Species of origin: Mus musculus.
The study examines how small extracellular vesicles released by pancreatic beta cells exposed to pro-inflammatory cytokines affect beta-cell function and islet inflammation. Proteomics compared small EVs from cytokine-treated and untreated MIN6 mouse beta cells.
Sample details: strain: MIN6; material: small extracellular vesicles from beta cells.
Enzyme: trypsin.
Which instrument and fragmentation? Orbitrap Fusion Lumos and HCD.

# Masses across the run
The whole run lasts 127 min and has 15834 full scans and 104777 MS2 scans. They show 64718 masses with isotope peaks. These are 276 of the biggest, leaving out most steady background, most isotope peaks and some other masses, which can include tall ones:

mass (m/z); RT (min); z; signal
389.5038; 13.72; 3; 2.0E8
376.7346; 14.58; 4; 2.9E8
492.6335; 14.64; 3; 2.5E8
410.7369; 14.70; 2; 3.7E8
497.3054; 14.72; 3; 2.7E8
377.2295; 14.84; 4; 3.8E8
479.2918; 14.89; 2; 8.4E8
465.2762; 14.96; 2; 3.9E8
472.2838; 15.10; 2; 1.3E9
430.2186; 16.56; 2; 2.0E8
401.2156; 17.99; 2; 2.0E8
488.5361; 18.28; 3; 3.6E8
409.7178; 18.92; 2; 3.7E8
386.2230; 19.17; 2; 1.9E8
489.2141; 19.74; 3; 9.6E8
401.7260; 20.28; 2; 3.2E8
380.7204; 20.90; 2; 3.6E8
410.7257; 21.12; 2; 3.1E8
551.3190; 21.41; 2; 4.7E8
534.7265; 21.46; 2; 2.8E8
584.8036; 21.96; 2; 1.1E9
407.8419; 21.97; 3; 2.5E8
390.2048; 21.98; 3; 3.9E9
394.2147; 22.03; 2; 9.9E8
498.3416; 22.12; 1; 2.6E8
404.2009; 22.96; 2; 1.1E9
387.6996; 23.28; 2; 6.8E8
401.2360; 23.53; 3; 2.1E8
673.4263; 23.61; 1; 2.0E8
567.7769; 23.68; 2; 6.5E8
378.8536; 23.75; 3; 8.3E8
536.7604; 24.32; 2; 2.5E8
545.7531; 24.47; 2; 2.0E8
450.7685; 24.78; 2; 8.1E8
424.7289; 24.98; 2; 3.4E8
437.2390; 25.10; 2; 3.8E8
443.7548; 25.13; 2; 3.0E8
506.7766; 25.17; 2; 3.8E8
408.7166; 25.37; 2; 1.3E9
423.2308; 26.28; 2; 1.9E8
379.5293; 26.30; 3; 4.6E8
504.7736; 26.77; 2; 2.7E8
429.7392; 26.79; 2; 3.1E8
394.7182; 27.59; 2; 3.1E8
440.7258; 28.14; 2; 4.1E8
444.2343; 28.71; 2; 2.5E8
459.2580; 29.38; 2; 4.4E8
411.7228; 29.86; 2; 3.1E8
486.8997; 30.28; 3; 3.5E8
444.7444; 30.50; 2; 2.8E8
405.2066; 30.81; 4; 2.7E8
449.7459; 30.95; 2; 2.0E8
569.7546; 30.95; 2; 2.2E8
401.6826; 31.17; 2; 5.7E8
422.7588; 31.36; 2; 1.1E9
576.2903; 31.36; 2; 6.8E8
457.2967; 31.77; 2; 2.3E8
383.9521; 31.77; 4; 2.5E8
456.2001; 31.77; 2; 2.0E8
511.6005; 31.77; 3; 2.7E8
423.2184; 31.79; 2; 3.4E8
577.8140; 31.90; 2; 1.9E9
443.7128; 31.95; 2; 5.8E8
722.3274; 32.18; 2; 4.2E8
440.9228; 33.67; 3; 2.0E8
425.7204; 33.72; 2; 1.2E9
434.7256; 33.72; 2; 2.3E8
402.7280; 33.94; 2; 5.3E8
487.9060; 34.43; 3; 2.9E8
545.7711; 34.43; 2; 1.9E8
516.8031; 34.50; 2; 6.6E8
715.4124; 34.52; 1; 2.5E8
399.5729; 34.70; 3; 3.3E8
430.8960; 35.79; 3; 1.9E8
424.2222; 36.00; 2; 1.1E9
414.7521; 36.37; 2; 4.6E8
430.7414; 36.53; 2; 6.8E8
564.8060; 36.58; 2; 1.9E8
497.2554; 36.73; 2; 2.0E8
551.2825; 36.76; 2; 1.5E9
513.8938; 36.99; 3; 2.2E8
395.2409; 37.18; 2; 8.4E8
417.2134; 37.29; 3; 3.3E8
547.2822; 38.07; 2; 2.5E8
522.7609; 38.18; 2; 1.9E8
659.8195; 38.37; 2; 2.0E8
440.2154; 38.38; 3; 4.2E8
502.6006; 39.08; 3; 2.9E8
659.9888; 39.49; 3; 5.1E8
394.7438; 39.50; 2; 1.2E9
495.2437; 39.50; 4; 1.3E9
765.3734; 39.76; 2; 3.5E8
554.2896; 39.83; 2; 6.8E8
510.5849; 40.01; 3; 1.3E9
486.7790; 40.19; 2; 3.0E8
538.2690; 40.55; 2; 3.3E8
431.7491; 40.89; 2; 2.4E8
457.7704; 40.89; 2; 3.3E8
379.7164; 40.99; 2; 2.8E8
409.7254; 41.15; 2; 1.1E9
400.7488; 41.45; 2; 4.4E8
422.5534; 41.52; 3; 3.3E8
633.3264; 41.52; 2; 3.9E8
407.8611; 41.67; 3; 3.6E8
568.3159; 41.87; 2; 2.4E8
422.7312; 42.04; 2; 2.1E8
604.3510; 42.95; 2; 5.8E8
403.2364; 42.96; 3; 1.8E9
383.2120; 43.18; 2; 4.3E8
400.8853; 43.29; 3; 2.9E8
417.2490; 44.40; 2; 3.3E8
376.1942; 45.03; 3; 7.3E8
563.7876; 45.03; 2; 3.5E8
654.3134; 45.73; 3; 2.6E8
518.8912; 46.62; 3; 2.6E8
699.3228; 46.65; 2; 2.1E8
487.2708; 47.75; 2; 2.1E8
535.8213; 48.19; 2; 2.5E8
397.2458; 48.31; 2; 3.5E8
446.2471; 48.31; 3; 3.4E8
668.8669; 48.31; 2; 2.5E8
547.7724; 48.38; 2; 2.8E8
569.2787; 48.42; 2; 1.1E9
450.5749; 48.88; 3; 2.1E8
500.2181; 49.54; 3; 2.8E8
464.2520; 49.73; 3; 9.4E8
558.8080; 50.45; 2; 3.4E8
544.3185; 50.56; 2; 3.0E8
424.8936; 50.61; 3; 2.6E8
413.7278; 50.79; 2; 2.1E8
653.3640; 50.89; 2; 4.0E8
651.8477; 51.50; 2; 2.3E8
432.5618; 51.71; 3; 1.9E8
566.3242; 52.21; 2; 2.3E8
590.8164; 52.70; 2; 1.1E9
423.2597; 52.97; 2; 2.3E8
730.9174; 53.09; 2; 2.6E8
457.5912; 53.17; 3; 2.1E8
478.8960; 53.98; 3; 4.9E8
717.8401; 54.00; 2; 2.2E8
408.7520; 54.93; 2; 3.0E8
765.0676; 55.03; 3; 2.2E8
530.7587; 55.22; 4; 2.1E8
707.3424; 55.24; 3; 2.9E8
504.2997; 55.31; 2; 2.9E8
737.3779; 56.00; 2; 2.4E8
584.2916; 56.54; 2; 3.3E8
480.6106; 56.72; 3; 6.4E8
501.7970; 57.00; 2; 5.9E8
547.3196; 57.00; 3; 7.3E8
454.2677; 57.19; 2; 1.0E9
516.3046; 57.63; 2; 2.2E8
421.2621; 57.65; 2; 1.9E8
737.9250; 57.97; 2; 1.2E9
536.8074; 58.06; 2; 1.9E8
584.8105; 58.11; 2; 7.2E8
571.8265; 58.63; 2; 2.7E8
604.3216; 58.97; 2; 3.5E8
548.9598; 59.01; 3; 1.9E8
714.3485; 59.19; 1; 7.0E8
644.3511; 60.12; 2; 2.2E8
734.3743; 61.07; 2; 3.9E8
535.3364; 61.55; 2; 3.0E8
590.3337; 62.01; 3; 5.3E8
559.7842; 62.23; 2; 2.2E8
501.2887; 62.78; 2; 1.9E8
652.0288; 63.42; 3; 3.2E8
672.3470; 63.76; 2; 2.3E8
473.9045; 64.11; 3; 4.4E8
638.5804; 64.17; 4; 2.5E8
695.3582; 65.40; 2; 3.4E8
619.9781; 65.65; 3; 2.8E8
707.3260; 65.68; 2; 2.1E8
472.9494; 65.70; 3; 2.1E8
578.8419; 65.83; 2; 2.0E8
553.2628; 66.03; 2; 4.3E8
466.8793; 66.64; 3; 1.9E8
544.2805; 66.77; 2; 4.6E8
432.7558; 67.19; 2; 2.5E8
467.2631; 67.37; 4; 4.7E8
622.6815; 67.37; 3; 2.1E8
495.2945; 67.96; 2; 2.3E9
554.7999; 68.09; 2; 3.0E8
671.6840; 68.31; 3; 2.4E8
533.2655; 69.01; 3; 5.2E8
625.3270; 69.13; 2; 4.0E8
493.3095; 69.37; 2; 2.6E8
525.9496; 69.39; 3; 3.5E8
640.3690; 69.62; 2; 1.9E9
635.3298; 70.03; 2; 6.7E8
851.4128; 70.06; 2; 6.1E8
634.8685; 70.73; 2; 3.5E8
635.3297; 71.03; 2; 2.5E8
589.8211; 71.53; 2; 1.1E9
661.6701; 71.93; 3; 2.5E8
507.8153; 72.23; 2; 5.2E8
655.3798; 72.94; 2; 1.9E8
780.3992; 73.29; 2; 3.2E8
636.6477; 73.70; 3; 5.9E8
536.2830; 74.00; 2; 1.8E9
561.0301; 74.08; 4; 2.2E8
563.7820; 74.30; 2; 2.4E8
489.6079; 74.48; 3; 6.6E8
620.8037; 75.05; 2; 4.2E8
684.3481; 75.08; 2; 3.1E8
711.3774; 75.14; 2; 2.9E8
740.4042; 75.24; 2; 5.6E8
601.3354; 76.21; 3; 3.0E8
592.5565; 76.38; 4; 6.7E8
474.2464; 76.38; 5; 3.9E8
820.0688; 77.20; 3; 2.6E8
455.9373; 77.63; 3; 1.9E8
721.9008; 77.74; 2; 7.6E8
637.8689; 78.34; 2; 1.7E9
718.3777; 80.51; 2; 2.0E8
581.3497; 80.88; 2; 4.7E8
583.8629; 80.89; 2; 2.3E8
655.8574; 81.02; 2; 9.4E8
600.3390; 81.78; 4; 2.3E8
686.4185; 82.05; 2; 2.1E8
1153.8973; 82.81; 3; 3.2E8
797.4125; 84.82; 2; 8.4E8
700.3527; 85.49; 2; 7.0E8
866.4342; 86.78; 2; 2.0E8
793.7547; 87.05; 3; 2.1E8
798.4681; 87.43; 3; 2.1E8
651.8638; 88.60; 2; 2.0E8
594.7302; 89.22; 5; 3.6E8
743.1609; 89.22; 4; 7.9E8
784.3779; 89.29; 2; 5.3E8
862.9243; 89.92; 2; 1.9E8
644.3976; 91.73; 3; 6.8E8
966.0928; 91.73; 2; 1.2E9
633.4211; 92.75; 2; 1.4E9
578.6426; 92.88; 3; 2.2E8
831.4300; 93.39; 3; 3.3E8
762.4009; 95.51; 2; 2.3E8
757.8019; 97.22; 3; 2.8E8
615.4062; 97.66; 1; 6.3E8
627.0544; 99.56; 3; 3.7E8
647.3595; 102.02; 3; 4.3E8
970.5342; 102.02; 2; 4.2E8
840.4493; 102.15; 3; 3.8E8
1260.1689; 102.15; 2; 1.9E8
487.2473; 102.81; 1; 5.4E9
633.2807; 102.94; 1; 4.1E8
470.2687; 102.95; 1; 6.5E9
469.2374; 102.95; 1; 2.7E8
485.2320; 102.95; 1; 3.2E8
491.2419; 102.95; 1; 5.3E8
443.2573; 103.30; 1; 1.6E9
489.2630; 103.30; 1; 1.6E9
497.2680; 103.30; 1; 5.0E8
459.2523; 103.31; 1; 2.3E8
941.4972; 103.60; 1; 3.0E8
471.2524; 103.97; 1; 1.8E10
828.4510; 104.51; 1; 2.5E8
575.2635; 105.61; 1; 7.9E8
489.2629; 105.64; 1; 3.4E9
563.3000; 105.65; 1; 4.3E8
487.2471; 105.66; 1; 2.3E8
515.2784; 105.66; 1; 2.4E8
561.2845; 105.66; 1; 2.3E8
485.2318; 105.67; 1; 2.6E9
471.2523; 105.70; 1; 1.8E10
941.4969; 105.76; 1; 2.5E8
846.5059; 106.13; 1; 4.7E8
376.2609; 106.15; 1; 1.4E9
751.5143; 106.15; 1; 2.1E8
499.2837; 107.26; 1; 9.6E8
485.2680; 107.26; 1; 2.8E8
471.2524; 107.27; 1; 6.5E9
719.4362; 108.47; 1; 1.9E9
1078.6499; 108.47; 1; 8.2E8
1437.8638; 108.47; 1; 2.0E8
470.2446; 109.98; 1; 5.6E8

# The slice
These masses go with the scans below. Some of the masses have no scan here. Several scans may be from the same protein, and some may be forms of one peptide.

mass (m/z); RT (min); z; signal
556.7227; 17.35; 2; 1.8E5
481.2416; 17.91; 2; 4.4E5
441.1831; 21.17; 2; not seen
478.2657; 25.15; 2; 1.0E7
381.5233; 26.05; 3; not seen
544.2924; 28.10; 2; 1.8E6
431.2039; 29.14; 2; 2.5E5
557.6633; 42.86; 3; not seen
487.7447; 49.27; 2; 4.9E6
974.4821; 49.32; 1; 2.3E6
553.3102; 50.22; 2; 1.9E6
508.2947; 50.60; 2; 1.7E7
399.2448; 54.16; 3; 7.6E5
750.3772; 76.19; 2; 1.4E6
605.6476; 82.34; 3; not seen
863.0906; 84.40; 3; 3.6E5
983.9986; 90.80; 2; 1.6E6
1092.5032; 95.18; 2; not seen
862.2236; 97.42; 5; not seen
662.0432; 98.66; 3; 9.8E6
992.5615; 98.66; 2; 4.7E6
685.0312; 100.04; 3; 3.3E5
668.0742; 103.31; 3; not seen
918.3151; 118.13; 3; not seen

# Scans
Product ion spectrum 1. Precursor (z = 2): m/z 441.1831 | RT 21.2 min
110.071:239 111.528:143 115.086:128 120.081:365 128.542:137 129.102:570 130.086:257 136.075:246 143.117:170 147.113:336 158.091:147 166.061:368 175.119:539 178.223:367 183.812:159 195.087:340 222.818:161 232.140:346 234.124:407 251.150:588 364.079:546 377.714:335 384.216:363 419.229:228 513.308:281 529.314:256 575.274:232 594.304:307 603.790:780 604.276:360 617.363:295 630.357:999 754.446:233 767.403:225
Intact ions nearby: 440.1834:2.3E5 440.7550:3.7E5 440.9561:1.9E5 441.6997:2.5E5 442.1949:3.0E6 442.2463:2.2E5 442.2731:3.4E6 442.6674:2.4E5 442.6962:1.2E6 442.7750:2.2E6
Candidates, best first: none found

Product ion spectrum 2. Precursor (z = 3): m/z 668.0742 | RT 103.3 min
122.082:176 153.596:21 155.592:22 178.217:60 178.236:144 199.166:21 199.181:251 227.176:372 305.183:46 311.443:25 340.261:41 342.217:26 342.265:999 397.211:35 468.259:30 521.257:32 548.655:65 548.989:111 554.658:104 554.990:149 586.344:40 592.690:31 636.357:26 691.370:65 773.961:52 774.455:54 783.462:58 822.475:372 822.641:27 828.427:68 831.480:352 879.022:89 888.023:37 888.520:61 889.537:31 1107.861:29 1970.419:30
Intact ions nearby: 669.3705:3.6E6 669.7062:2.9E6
Candidates, best first:
#1 LLISVGLLAKETGSLGRFK | 0.30
#2 anything else | 0.70
Interpreted peaks:
y16+++: 554.990
y17++: 888.520
b2: 227.176
b3: 340.261
a2: 199.181

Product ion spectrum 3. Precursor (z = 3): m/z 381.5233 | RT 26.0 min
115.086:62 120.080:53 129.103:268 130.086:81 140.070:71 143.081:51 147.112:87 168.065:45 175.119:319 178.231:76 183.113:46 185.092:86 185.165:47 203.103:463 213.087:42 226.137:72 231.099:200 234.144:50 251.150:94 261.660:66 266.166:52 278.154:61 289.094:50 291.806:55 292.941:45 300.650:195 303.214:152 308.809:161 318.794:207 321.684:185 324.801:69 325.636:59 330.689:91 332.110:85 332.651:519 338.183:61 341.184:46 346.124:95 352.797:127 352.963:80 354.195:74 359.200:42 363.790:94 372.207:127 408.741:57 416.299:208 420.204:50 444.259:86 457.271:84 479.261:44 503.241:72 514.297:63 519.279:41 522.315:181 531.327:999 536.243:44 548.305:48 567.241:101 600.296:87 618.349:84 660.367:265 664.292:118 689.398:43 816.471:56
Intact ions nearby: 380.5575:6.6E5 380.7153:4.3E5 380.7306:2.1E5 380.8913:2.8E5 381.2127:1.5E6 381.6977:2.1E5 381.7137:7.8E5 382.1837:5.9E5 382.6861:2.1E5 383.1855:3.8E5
Candidates, best first:
#1 IHEVQEEMK | 0.90
Interpreted peaks:
y1: 147.112
y2: 278.154
y4: 536.243
y5: 664.292
y5++: 332.651
b2: 251.150
b4: 479.261
y1-H2O: 129.103
y1-NH3: 130.086

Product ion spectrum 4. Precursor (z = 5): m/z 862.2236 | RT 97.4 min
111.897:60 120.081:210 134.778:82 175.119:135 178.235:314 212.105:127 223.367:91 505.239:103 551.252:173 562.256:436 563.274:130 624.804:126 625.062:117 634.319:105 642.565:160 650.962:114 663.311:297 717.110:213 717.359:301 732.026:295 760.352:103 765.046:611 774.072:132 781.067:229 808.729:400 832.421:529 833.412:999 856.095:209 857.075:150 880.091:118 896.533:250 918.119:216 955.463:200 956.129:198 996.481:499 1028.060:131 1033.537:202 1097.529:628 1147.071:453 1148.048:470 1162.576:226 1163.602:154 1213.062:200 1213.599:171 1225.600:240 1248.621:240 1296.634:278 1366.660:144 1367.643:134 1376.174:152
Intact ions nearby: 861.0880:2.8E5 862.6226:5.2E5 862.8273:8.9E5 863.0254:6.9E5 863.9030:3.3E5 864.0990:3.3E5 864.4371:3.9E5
Candidates, best first:
#1 RC[Carbamidomethyl]PHPLTFDVNNTLHLDYVMAAANLFAQTYGLTGSQDR | 0.90
Interpreted peaks:
y1: 175.119
y4: 505.239
y5: 562.256
y6: 663.311
y8: 833.412
y9: 996.481
y10: 1097.529
y11: 1225.600
y12: 1296.634
b4: 551.252
b18+++: 732.026
b19++: 1147.071
b19+++: 765.046
b20+++: 808.729
b21+++: 832.421
b22+++: 856.095
b24++: 1376.174
b25+++: 955.463
b24-NH3++: 1367.643
immonium F: 120.081

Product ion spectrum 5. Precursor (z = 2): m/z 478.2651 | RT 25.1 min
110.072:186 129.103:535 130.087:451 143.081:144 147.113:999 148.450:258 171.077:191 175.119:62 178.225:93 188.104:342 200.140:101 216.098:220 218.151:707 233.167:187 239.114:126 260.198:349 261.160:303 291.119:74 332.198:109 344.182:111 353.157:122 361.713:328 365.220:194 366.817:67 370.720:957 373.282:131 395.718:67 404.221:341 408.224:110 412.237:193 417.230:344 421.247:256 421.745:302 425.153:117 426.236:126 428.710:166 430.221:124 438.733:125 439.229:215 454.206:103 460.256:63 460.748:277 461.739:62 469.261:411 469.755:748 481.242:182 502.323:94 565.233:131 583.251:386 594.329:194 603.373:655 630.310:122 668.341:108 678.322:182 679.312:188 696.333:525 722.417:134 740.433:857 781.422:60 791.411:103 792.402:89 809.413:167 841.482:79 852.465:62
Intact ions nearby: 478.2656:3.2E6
Candidates, best first:
#1 [Gln->pyro-Glu]-QGREELIK | 0.98
Interpreted peaks:
y1: 147.113
y2: 260.198
y3: 373.282
y4: 502.323
b4: 454.206
b5: 583.251
b6: 696.333
b7: 809.413
y1-H2O: 129.103
y1-NH3: 130.087
b5-H2O: 565.233
b6-H2O: 678.322
b6-NH3: 679.312
b7-H2O: 791.411
a6: 668.341
a7: 781.422
precursor-H2O++: 469.261
precursor-NH3++: 469.755

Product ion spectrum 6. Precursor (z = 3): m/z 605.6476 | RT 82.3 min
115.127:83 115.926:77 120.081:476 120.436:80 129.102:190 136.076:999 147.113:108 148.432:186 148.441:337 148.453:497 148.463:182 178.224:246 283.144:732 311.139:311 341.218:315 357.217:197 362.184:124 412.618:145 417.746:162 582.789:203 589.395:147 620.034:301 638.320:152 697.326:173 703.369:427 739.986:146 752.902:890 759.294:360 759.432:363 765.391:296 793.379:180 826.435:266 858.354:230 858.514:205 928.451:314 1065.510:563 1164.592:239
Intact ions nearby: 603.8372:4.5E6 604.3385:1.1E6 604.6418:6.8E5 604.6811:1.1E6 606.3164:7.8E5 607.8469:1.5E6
Candidates, best first:
#1 YFVLQVHYGDISAFR | 0.99
Interpreted peaks:
y7: 765.391
y8: 928.451
y9: 1065.510
y10: 1164.592
y10++: 582.789
y12++: 703.369
y13++: 752.902
y14++: 826.435
b2: 311.139
y11-NH3++: 638.320
a2: 283.144
int(VLQ): 341.218
immonium F: 120.081
immonium Y: 136.076

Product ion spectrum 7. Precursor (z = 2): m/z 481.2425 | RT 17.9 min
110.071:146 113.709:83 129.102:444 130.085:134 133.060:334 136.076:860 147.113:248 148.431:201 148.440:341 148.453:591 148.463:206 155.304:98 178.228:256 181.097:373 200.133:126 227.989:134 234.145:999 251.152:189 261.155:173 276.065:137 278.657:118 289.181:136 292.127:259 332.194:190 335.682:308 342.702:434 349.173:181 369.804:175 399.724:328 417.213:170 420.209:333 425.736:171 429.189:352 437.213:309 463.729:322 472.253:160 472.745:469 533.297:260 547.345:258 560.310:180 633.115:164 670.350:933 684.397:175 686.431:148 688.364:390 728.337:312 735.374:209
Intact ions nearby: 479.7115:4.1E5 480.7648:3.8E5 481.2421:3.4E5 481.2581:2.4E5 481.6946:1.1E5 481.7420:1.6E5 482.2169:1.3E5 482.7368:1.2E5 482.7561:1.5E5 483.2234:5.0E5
Candidates, best first:
#1 YQHLADSK | 0.99
Interpreted peaks:
y1: 147.113
y2: 234.145
y3: 349.173
y4: 420.209
y5: 533.297
y6: 670.350
y6++: 335.682
b2: 292.127
b3: 429.189
b6: 728.337
y1-H2O: 129.102
y1-NH3: 130.085
int(HLAD): 437.213
immonium H: 110.071
immonium Y: 136.076

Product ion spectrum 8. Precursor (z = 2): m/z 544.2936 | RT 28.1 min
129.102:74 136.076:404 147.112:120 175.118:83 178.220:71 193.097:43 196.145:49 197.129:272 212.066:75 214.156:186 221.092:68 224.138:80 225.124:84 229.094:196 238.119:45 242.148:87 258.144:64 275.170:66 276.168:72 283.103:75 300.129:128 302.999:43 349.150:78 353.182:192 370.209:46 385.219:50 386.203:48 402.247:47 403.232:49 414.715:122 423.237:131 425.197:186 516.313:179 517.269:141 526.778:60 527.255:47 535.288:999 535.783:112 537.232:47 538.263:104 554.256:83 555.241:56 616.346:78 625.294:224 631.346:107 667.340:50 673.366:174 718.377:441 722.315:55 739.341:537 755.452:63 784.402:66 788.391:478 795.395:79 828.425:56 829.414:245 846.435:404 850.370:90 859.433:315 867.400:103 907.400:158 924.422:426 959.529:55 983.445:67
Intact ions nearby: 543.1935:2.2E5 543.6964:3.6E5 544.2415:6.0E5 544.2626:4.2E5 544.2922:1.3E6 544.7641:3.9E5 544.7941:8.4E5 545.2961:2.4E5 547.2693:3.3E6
Candidates, best first:
#1 QLQSDLQQK | 0.99
Interpreted peaks:
y1: 147.112
y2: 275.170
y3: 403.232
y4: 516.313
y5: 631.346
y6: 718.377
y7: 846.435
y8: 959.529
b2: 242.148
b3: 370.209
y1-H2O: 129.102
y2-NH3: 258.144
y3-H2O: 385.219
y3-NH3: 386.203
y7-H2O: 828.425
y7-NH3: 829.414
y7-H2O++: 414.715
b2-H2O: 224.138
b2-NH3: 225.124
b3-NH3: 353.182
b5-H2O: 554.256
b5-NH3: 555.241
b6-H2O: 667.340
b7-H2O: 795.395
a2: 214.156
precursor-H2O++: 535.288
precursor-NH3++: 535.783
Probably co-isolated: YGQNSDFTR [z=2] - y1 175.118, b2 221.092, y2 276.168, b3 349.150, y3 423.237, y4 538.263, y5 625.294, y6 739.341, y7 867.400, y8 924.422

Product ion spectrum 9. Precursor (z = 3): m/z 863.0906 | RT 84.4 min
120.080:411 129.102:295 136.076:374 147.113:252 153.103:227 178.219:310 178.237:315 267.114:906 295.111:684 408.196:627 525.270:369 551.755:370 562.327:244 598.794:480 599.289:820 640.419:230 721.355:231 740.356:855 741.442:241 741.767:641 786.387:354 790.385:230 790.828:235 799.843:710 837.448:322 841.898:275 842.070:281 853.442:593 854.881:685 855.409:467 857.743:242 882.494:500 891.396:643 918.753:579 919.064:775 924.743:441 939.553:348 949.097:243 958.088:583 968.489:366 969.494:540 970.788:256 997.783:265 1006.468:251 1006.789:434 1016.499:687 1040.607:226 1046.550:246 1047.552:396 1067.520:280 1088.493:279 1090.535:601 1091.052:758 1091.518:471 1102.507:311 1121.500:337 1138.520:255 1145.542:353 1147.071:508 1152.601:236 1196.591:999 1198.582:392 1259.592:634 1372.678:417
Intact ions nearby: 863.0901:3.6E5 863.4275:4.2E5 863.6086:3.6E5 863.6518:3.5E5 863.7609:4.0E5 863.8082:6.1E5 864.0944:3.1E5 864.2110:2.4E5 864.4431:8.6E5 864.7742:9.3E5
Candidates, best first:
#1 M[Oxidation]FLGDNAHLSIINEYLSQSYQK | 0.99
Interpreted peaks:
y1: 147.113
y4: 525.270
y6: 740.356
y7: 853.442
y8: 1016.499
y9: 1145.542
y10: 1259.592
y11: 1372.678
y19++: 1090.535
y20++: 1147.071
b2: 295.111
b3: 408.196
b10: 1102.507
b10++: 551.755
b14++: 786.387
y1-H2O: 129.102
b11-H2O++: 599.289
a2: 267.114
immonium F: 120.080
immonium Y: 136.076

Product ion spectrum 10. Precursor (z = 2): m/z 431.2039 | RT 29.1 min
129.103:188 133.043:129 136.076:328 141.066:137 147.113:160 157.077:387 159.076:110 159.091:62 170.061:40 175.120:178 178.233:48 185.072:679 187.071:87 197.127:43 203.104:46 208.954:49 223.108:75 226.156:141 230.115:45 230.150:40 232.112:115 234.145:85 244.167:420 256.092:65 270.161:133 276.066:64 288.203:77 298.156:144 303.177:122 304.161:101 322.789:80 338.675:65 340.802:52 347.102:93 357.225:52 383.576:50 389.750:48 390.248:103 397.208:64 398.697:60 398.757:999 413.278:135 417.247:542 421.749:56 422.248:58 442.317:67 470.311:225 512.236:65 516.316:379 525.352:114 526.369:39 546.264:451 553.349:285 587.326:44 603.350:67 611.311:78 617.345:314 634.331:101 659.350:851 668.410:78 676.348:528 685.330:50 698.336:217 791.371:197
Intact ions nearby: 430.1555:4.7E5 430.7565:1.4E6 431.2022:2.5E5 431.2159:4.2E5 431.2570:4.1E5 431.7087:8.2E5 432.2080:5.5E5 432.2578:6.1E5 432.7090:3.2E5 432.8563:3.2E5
Candidates, best first:
#1 YSVDYSK | 0.90
Interpreted peaks:
y1: 147.113
y2: 234.145
y3: 397.208
y4: 512.236
y6: 698.336
y1-H2O: 129.103
a2: 223.108
immonium Y: 136.076
Probably co-isolated: ADC[Carbamidomethyl]VLER [z=2] - y1 175.120, b2 187.071, y2 304.161, b3 347.102, y3 417.247, y4 516.316, y5 676.348, y6 791.371

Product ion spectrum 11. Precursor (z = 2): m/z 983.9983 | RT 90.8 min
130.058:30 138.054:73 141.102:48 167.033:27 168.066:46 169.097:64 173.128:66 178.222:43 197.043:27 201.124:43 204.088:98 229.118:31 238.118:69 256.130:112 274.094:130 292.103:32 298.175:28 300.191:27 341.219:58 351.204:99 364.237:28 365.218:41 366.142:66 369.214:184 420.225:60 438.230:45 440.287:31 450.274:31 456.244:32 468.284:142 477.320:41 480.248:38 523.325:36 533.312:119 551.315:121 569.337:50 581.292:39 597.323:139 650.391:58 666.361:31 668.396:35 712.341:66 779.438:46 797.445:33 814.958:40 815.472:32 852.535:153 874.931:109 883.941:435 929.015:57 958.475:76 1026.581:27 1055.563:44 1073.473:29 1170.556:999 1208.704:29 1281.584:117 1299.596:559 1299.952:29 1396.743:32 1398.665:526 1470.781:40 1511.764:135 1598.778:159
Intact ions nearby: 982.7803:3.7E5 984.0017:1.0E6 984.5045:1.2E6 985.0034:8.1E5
Candidates, best first:
#1 SLPASLVEPDFVMTDFAK | 0.99
Interpreted peaks:
y3: 365.218
y4: 480.248
y5: 581.292
y6: 712.341
y8: 958.475
y10: 1170.556
y11: 1299.596
y12: 1398.665
y13: 1511.764
y14: 1598.778
y16++: 883.941
b2: 201.124
b3: 298.175
b4: 369.214
b5: 456.244
b6: 569.337
b7: 668.396
b8: 797.445
y11-H2O: 1281.584
y16-H2O++: 874.931
b4-H2O: 351.204
b5-H2O: 438.230
b6-H2O: 551.315
b7-H2O: 650.391
b8-H2O: 779.438
a2: 173.128
a4: 341.219
int(PA-CO): 141.102
int(PA): 169.097
int(VE): 229.118
int(PAS-H2O): 238.118
int(PAS): 256.130
int(SLV): 300.191
int(PASLV): 468.284
int(PASLVE): 597.323

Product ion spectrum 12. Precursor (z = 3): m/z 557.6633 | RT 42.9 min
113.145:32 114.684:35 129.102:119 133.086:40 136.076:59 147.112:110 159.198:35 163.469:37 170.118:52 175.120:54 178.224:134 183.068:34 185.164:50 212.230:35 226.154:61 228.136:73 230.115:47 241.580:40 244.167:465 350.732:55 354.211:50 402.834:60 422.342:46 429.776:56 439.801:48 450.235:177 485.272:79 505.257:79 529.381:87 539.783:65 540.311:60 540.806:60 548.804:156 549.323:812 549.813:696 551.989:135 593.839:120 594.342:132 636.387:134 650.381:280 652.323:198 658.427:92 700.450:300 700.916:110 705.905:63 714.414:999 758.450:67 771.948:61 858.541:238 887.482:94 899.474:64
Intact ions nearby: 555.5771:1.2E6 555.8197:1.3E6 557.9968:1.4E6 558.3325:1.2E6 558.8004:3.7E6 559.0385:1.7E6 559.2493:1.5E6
Candidates, best first: unknown

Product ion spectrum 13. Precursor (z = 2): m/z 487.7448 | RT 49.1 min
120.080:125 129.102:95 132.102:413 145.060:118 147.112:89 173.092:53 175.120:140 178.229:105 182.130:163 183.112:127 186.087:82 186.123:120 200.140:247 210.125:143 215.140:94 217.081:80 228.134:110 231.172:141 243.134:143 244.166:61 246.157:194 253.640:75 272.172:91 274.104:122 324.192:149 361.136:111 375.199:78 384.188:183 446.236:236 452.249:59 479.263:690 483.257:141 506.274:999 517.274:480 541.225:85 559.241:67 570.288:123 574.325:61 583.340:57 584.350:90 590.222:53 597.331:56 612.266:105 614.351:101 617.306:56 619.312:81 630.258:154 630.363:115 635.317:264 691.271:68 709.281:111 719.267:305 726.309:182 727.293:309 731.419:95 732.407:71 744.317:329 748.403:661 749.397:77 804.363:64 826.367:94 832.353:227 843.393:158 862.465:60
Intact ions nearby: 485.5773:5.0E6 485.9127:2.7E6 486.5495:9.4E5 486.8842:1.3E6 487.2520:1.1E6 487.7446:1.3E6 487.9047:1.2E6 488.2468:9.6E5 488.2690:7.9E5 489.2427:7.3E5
Candidates, best first:
#1 SGESPTANVL | 0.99
Interpreted peaks:
y1: 132.102
y2: 231.172
y6: 614.351
b2: 145.060
b3: 274.104
b4: 361.136
b6: 559.241
b8: 744.317
b9: 843.393
y6-NH3: 597.331
b6-H2O: 541.225
b7-H2O: 612.266
b8-H2O: 726.309
b8-NH3: 727.293
b9-NH3: 826.367
int(PTAN): 384.188
int(PTANV): 483.257

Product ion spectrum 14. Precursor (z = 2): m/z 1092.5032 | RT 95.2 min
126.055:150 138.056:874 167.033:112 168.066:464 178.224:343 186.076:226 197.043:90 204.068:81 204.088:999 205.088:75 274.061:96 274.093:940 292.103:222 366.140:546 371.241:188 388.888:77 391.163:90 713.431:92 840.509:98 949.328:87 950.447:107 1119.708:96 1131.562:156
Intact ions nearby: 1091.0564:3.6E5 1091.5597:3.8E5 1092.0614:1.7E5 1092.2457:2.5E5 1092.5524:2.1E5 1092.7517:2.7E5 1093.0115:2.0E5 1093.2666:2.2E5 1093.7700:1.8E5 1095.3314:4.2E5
Candidates, best first: unidentified

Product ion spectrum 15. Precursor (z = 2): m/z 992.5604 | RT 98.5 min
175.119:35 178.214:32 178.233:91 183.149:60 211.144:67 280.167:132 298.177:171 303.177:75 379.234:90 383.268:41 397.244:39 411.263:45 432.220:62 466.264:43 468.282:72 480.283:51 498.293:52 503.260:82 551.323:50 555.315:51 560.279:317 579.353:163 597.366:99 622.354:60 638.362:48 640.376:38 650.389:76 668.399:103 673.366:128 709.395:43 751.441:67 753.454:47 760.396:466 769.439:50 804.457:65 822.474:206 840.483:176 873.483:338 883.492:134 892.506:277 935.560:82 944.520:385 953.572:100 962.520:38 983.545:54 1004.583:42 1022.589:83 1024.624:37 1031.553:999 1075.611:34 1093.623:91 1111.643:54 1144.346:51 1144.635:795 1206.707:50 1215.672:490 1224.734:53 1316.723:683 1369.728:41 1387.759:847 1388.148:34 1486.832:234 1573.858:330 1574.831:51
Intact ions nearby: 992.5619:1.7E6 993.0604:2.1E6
Candidates, best first:
#1 LSPLSVATALSALSLGAEQR | 0.99
Interpreted peaks:
y1: 175.119
y2: 303.177
y3: 432.220
y4: 503.260
y5: 560.279
y6: 673.366
y7: 760.396
y8: 873.483
y9: 944.520
y10: 1031.553
y11: 1144.635
y12: 1215.672
y13: 1316.723
y14: 1387.759
y15: 1486.832
y16: 1573.858
y18++: 892.506
b3: 298.177
b4: 411.263
b5: 498.293
b6: 597.366
b7: 668.399
b8: 769.439
b9: 840.483
b10: 953.572
b12: 1111.643
b13: 1224.734
y18-H2O++: 883.492
b3-H2O: 280.167
b5-H2O: 480.283
b6-H2O: 579.353
b7-H2O: 650.389
b8-H2O: 751.441
b9-H2O: 822.474
b10-H2O: 935.560
b11-H2O: 1022.589
b12-H2O: 1093.623
b13-H2O: 1206.707
a4: 383.268
precursor-H2O++: 983.545
int(PL-CO): 183.149
int(PL): 211.144
int(PLSV): 397.244
int(PLSVA): 468.282

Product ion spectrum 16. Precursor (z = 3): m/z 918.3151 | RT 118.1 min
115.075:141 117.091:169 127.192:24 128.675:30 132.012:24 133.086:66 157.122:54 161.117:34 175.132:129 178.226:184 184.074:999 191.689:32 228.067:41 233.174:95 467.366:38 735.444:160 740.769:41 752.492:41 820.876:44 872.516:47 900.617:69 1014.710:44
Candidates, best first: unidentified

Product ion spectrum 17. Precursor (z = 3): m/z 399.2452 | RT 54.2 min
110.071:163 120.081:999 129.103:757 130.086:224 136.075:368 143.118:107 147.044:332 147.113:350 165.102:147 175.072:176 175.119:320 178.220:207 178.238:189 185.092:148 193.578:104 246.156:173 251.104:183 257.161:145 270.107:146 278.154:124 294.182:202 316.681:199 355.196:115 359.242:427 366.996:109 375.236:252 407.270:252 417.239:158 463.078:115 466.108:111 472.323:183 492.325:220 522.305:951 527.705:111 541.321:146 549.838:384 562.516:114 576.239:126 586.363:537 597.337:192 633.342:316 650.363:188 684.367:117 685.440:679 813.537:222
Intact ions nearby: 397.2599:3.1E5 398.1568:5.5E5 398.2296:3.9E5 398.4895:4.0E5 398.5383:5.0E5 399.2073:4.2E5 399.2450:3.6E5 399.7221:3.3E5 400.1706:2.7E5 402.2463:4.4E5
Candidates, best first:
#1 PDGLKVNIIAR | 0.99
Interpreted peaks:
y1: 175.119
y2: 246.156
y3: 359.242
y4: 472.323
y5: 586.363
y6: 685.440
y7: 813.537
y7++: 407.270
y9++: 492.325
y10++: 549.838
b3: 270.107
y10-NH3++: 541.321
a2: 185.092

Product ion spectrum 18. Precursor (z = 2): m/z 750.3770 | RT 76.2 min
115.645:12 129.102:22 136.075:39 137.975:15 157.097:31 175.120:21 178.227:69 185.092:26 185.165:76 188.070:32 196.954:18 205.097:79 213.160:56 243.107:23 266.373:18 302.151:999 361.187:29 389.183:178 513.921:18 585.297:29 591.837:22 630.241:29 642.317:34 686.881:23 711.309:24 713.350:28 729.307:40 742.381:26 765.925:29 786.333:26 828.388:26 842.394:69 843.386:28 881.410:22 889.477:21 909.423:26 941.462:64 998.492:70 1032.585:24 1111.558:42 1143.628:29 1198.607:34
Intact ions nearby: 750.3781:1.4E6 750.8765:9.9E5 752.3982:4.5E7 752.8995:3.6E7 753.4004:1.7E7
Candidates, best first:
#1 IVEGQDAEVGLSPW | 0.99
Interpreted peaks:
y1: 205.097
y2: 302.151
y3: 389.183
b2: 213.160
b6: 642.317
b7: 713.350
b8: 842.394
b9: 941.462
b10: 998.492
b11: 1111.558
b12: 1198.607
a2: 185.165
int(VG-CO): 129.102
int(VG): 157.097
int(SP): 185.092

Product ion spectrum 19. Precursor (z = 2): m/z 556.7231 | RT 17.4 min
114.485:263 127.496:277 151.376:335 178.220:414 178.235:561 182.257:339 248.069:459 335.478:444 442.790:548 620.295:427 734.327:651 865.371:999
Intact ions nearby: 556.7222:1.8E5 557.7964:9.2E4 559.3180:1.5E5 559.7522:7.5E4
Candidates, best first:
#1 C[Carbamidomethyl]SMNTEDGAK | 0.90
Interpreted peaks:
y6: 620.295
y7: 734.327
y8: 865.371
b2: 248.069

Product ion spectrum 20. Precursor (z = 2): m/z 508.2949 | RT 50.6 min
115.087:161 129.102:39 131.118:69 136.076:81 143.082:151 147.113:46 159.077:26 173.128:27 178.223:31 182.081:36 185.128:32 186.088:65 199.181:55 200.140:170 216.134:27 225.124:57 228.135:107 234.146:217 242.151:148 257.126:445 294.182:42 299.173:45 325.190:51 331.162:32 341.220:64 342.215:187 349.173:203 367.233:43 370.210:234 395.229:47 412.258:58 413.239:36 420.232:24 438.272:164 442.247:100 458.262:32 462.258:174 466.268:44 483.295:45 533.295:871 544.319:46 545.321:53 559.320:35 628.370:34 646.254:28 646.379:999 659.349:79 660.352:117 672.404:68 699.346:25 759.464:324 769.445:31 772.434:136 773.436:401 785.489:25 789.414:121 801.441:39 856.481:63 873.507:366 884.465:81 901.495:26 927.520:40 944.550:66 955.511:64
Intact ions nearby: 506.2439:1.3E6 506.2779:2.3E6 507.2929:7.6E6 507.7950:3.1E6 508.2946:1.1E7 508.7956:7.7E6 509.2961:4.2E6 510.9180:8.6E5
Candidates, best first:
#1 AANLIAIDSK | 0.99
Interpreted peaks:
y1: 147.113
y2: 234.146
y3: 349.173
y4: 462.258
y5: 533.295
y6: 646.379
y7: 759.464
y8: 873.507
y9: 944.550
b2: 143.082
b3: 257.126
b4: 370.210
b5: 483.295
y1-H2O: 129.102
y2-H2O: 216.134
y3-H2O: 331.162
y6-H2O: 628.370
y8-NH3: 856.481
y9-NH3: 927.520
b5-NH3: 466.268
a2: 115.087
a4: 342.215
int(IA): 185.128
int(AN): 186.088
int(NL-CO): 200.140
int(NL): 228.135
int(ANL): 299.173
int(NLI): 341.220
int(ANLI): 412.258
int(IAID): 413.239

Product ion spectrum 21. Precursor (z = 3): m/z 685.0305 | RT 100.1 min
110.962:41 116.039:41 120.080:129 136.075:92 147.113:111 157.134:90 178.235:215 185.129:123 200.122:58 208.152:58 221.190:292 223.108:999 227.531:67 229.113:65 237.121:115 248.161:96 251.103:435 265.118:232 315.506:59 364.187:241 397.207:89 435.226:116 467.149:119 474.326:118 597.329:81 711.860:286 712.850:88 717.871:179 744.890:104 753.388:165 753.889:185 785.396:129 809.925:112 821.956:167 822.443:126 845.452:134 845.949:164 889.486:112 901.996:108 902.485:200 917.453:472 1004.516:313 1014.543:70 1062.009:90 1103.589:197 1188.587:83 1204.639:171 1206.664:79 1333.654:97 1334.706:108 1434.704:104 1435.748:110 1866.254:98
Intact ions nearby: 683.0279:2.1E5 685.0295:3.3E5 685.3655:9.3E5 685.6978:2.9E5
Candidates, best first:
#1 SYLALATETVDMFHLLTK | 0.50
#2 SYLALATETVDMFHILTK | 0.50
Leucine and isoleucine cannot be told apart here.
Interpreted peaks (first sequence):
y1: 147.113
y2: 248.161
y4: 474.326
y7: 889.486
y8: 1004.516
y9: 1103.589
y10: 1204.639
y12: 1434.704
y12++: 717.871
y13++: 753.388
y14++: 809.925
y15++: 845.452
y16++: 901.996
b2: 251.103
b3: 364.187
b4: 435.226
a2: 223.108
int(LA-CO): 157.134
int(LA): 185.129
immonium F: 120.080
immonium Y: 136.075
y13++ M+1: 753.889
y15++ M+1: 845.949

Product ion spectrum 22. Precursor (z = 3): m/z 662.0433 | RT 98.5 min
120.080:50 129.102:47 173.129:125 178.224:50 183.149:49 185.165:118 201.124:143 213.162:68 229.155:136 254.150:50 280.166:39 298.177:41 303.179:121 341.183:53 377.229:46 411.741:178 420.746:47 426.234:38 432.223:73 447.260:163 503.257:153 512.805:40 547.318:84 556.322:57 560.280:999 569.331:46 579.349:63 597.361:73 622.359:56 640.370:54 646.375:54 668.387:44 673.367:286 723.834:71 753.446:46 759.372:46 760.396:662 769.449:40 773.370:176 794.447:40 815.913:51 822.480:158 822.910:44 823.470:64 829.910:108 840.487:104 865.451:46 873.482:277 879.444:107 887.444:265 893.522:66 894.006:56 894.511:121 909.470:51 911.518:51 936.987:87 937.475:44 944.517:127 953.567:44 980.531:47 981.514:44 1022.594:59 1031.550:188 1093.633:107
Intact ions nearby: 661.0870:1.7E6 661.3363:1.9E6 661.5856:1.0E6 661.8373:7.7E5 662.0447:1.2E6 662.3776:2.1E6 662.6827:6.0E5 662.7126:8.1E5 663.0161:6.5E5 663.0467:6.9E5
The same neutral mass as scan 15, in a different charge state and at about the same time. Shared peaks include that scan's y3, y4, y5, y6, y7, y8, y9 and y10.
Candidates, best first:
#1 LSPLSVATALSALSLGAEQR | 0.99
Interpreted peaks:
y2: 303.179
y3: 432.223
y4: 503.257
y5: 560.280
y6: 673.367
y7: 760.396
y8: 873.482
y9: 944.517
y10: 1031.550
b2: 201.124
b3: 298.177
b6: 597.361
b8: 769.449
b9: 840.487
b10: 953.567
b3-H2O: 280.166
b6-H2O: 579.349
b9-H2O: 822.480
b11-H2O: 1022.594
b12-H2O: 1093.633
a2: 173.129
int(PLSVAT): 569.331

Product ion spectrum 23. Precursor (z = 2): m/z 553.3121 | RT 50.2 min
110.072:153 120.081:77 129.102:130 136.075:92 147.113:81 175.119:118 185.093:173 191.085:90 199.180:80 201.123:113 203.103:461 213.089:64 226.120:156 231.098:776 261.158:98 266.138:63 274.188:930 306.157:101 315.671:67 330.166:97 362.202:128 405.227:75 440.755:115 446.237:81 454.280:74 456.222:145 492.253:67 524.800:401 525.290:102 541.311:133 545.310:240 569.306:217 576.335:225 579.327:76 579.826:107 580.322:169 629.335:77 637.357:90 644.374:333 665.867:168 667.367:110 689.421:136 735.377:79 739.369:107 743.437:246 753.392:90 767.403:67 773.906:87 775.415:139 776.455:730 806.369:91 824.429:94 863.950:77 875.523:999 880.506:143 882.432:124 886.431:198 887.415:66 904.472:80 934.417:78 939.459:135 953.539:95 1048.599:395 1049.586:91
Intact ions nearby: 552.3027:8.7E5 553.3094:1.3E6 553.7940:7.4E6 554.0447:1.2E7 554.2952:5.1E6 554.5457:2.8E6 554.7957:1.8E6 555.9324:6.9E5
Candidates, best first:
#1 TEVSLTLTNK | 0.99
Interpreted peaks:
y1: 147.113
y2: 261.158
y3: 362.202
y5: 576.335
y6: 689.421
y7: 776.455
y8: 875.523
b2: 231.098
b3: 330.166
y1-H2O: 129.102
b2-H2O: 213.089
a2: 203.103

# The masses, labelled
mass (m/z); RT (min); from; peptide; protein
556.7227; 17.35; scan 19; C[Carbamidomethyl]SMNTEDGAK; Ube2o
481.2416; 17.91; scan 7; YQHLADSK; -
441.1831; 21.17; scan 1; unassigned; -
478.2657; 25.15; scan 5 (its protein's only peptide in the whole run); [Gln->pyro-Glu]-QGREELIK; Phactr3 (rests on one peptide)
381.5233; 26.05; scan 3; IHEVQEEMK; Ube4b
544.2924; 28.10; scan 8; QLQSDLQQK; Iqgap1
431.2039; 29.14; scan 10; YSVDYSK; Kcnj11 (or a close relative)
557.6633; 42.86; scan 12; unassigned; -
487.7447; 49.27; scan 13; SGESPTANVL; -
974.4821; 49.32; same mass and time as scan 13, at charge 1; SGESPTANVL; -
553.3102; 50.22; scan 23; TEVSLTLTNK; Iqgap1
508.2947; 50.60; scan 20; AANLIAIDSK; -
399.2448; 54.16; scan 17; PDGLKVNIIAR; -
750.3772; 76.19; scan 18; IVEGQDAEVGLSPW; -
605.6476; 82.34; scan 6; YFVLQVHYGDISAFR; Pam
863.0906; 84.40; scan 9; M[Oxidation]FLGDNAHLSIINEYLSQSYQK; Iqgap1
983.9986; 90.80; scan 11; SLPASLVEPDFVMTDFAK; Uba1
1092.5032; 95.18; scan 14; unassigned; -
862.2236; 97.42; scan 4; RC[Carbamidomethyl]PHPLTFDVNNTLHLDYVMAAANLFAQTYGLTGSQDR; Uba1
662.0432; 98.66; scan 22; LSPLSVATALSALSLGAEQR; -
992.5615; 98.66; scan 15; LSPLSVATALSALSLGAEQR; -
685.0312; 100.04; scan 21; SYLALATETVDMFHLLTK (I or L uncertain); Ube4b
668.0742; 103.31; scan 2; LLISVGLLAKETGSLGRFK (only a guess); -
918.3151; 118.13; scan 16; unassigned; -

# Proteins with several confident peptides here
- Scans 3 and 21: 2 peptides of Ubiquitin conjugation factor E4 B (Ube4b, Q9ES00). These scans cover residues 919-927 and 956-973 of its 1173 residues.
- Scans 4 and 11: 2 peptides of Ubiquitin-like modifier-activating enzyme 1 (Uba1, Q02053). These scans cover residues 305-322 and 747-784 of its 1058 residues.
- Scans 8, 9 and 23: 3 peptides of Ras GTPase-activating-like protein IQGAP1 (Iqgap1, Q9JKF1). These scans cover residues 349-357, 1240-1261 and 1359-1368 of its 1657 residues.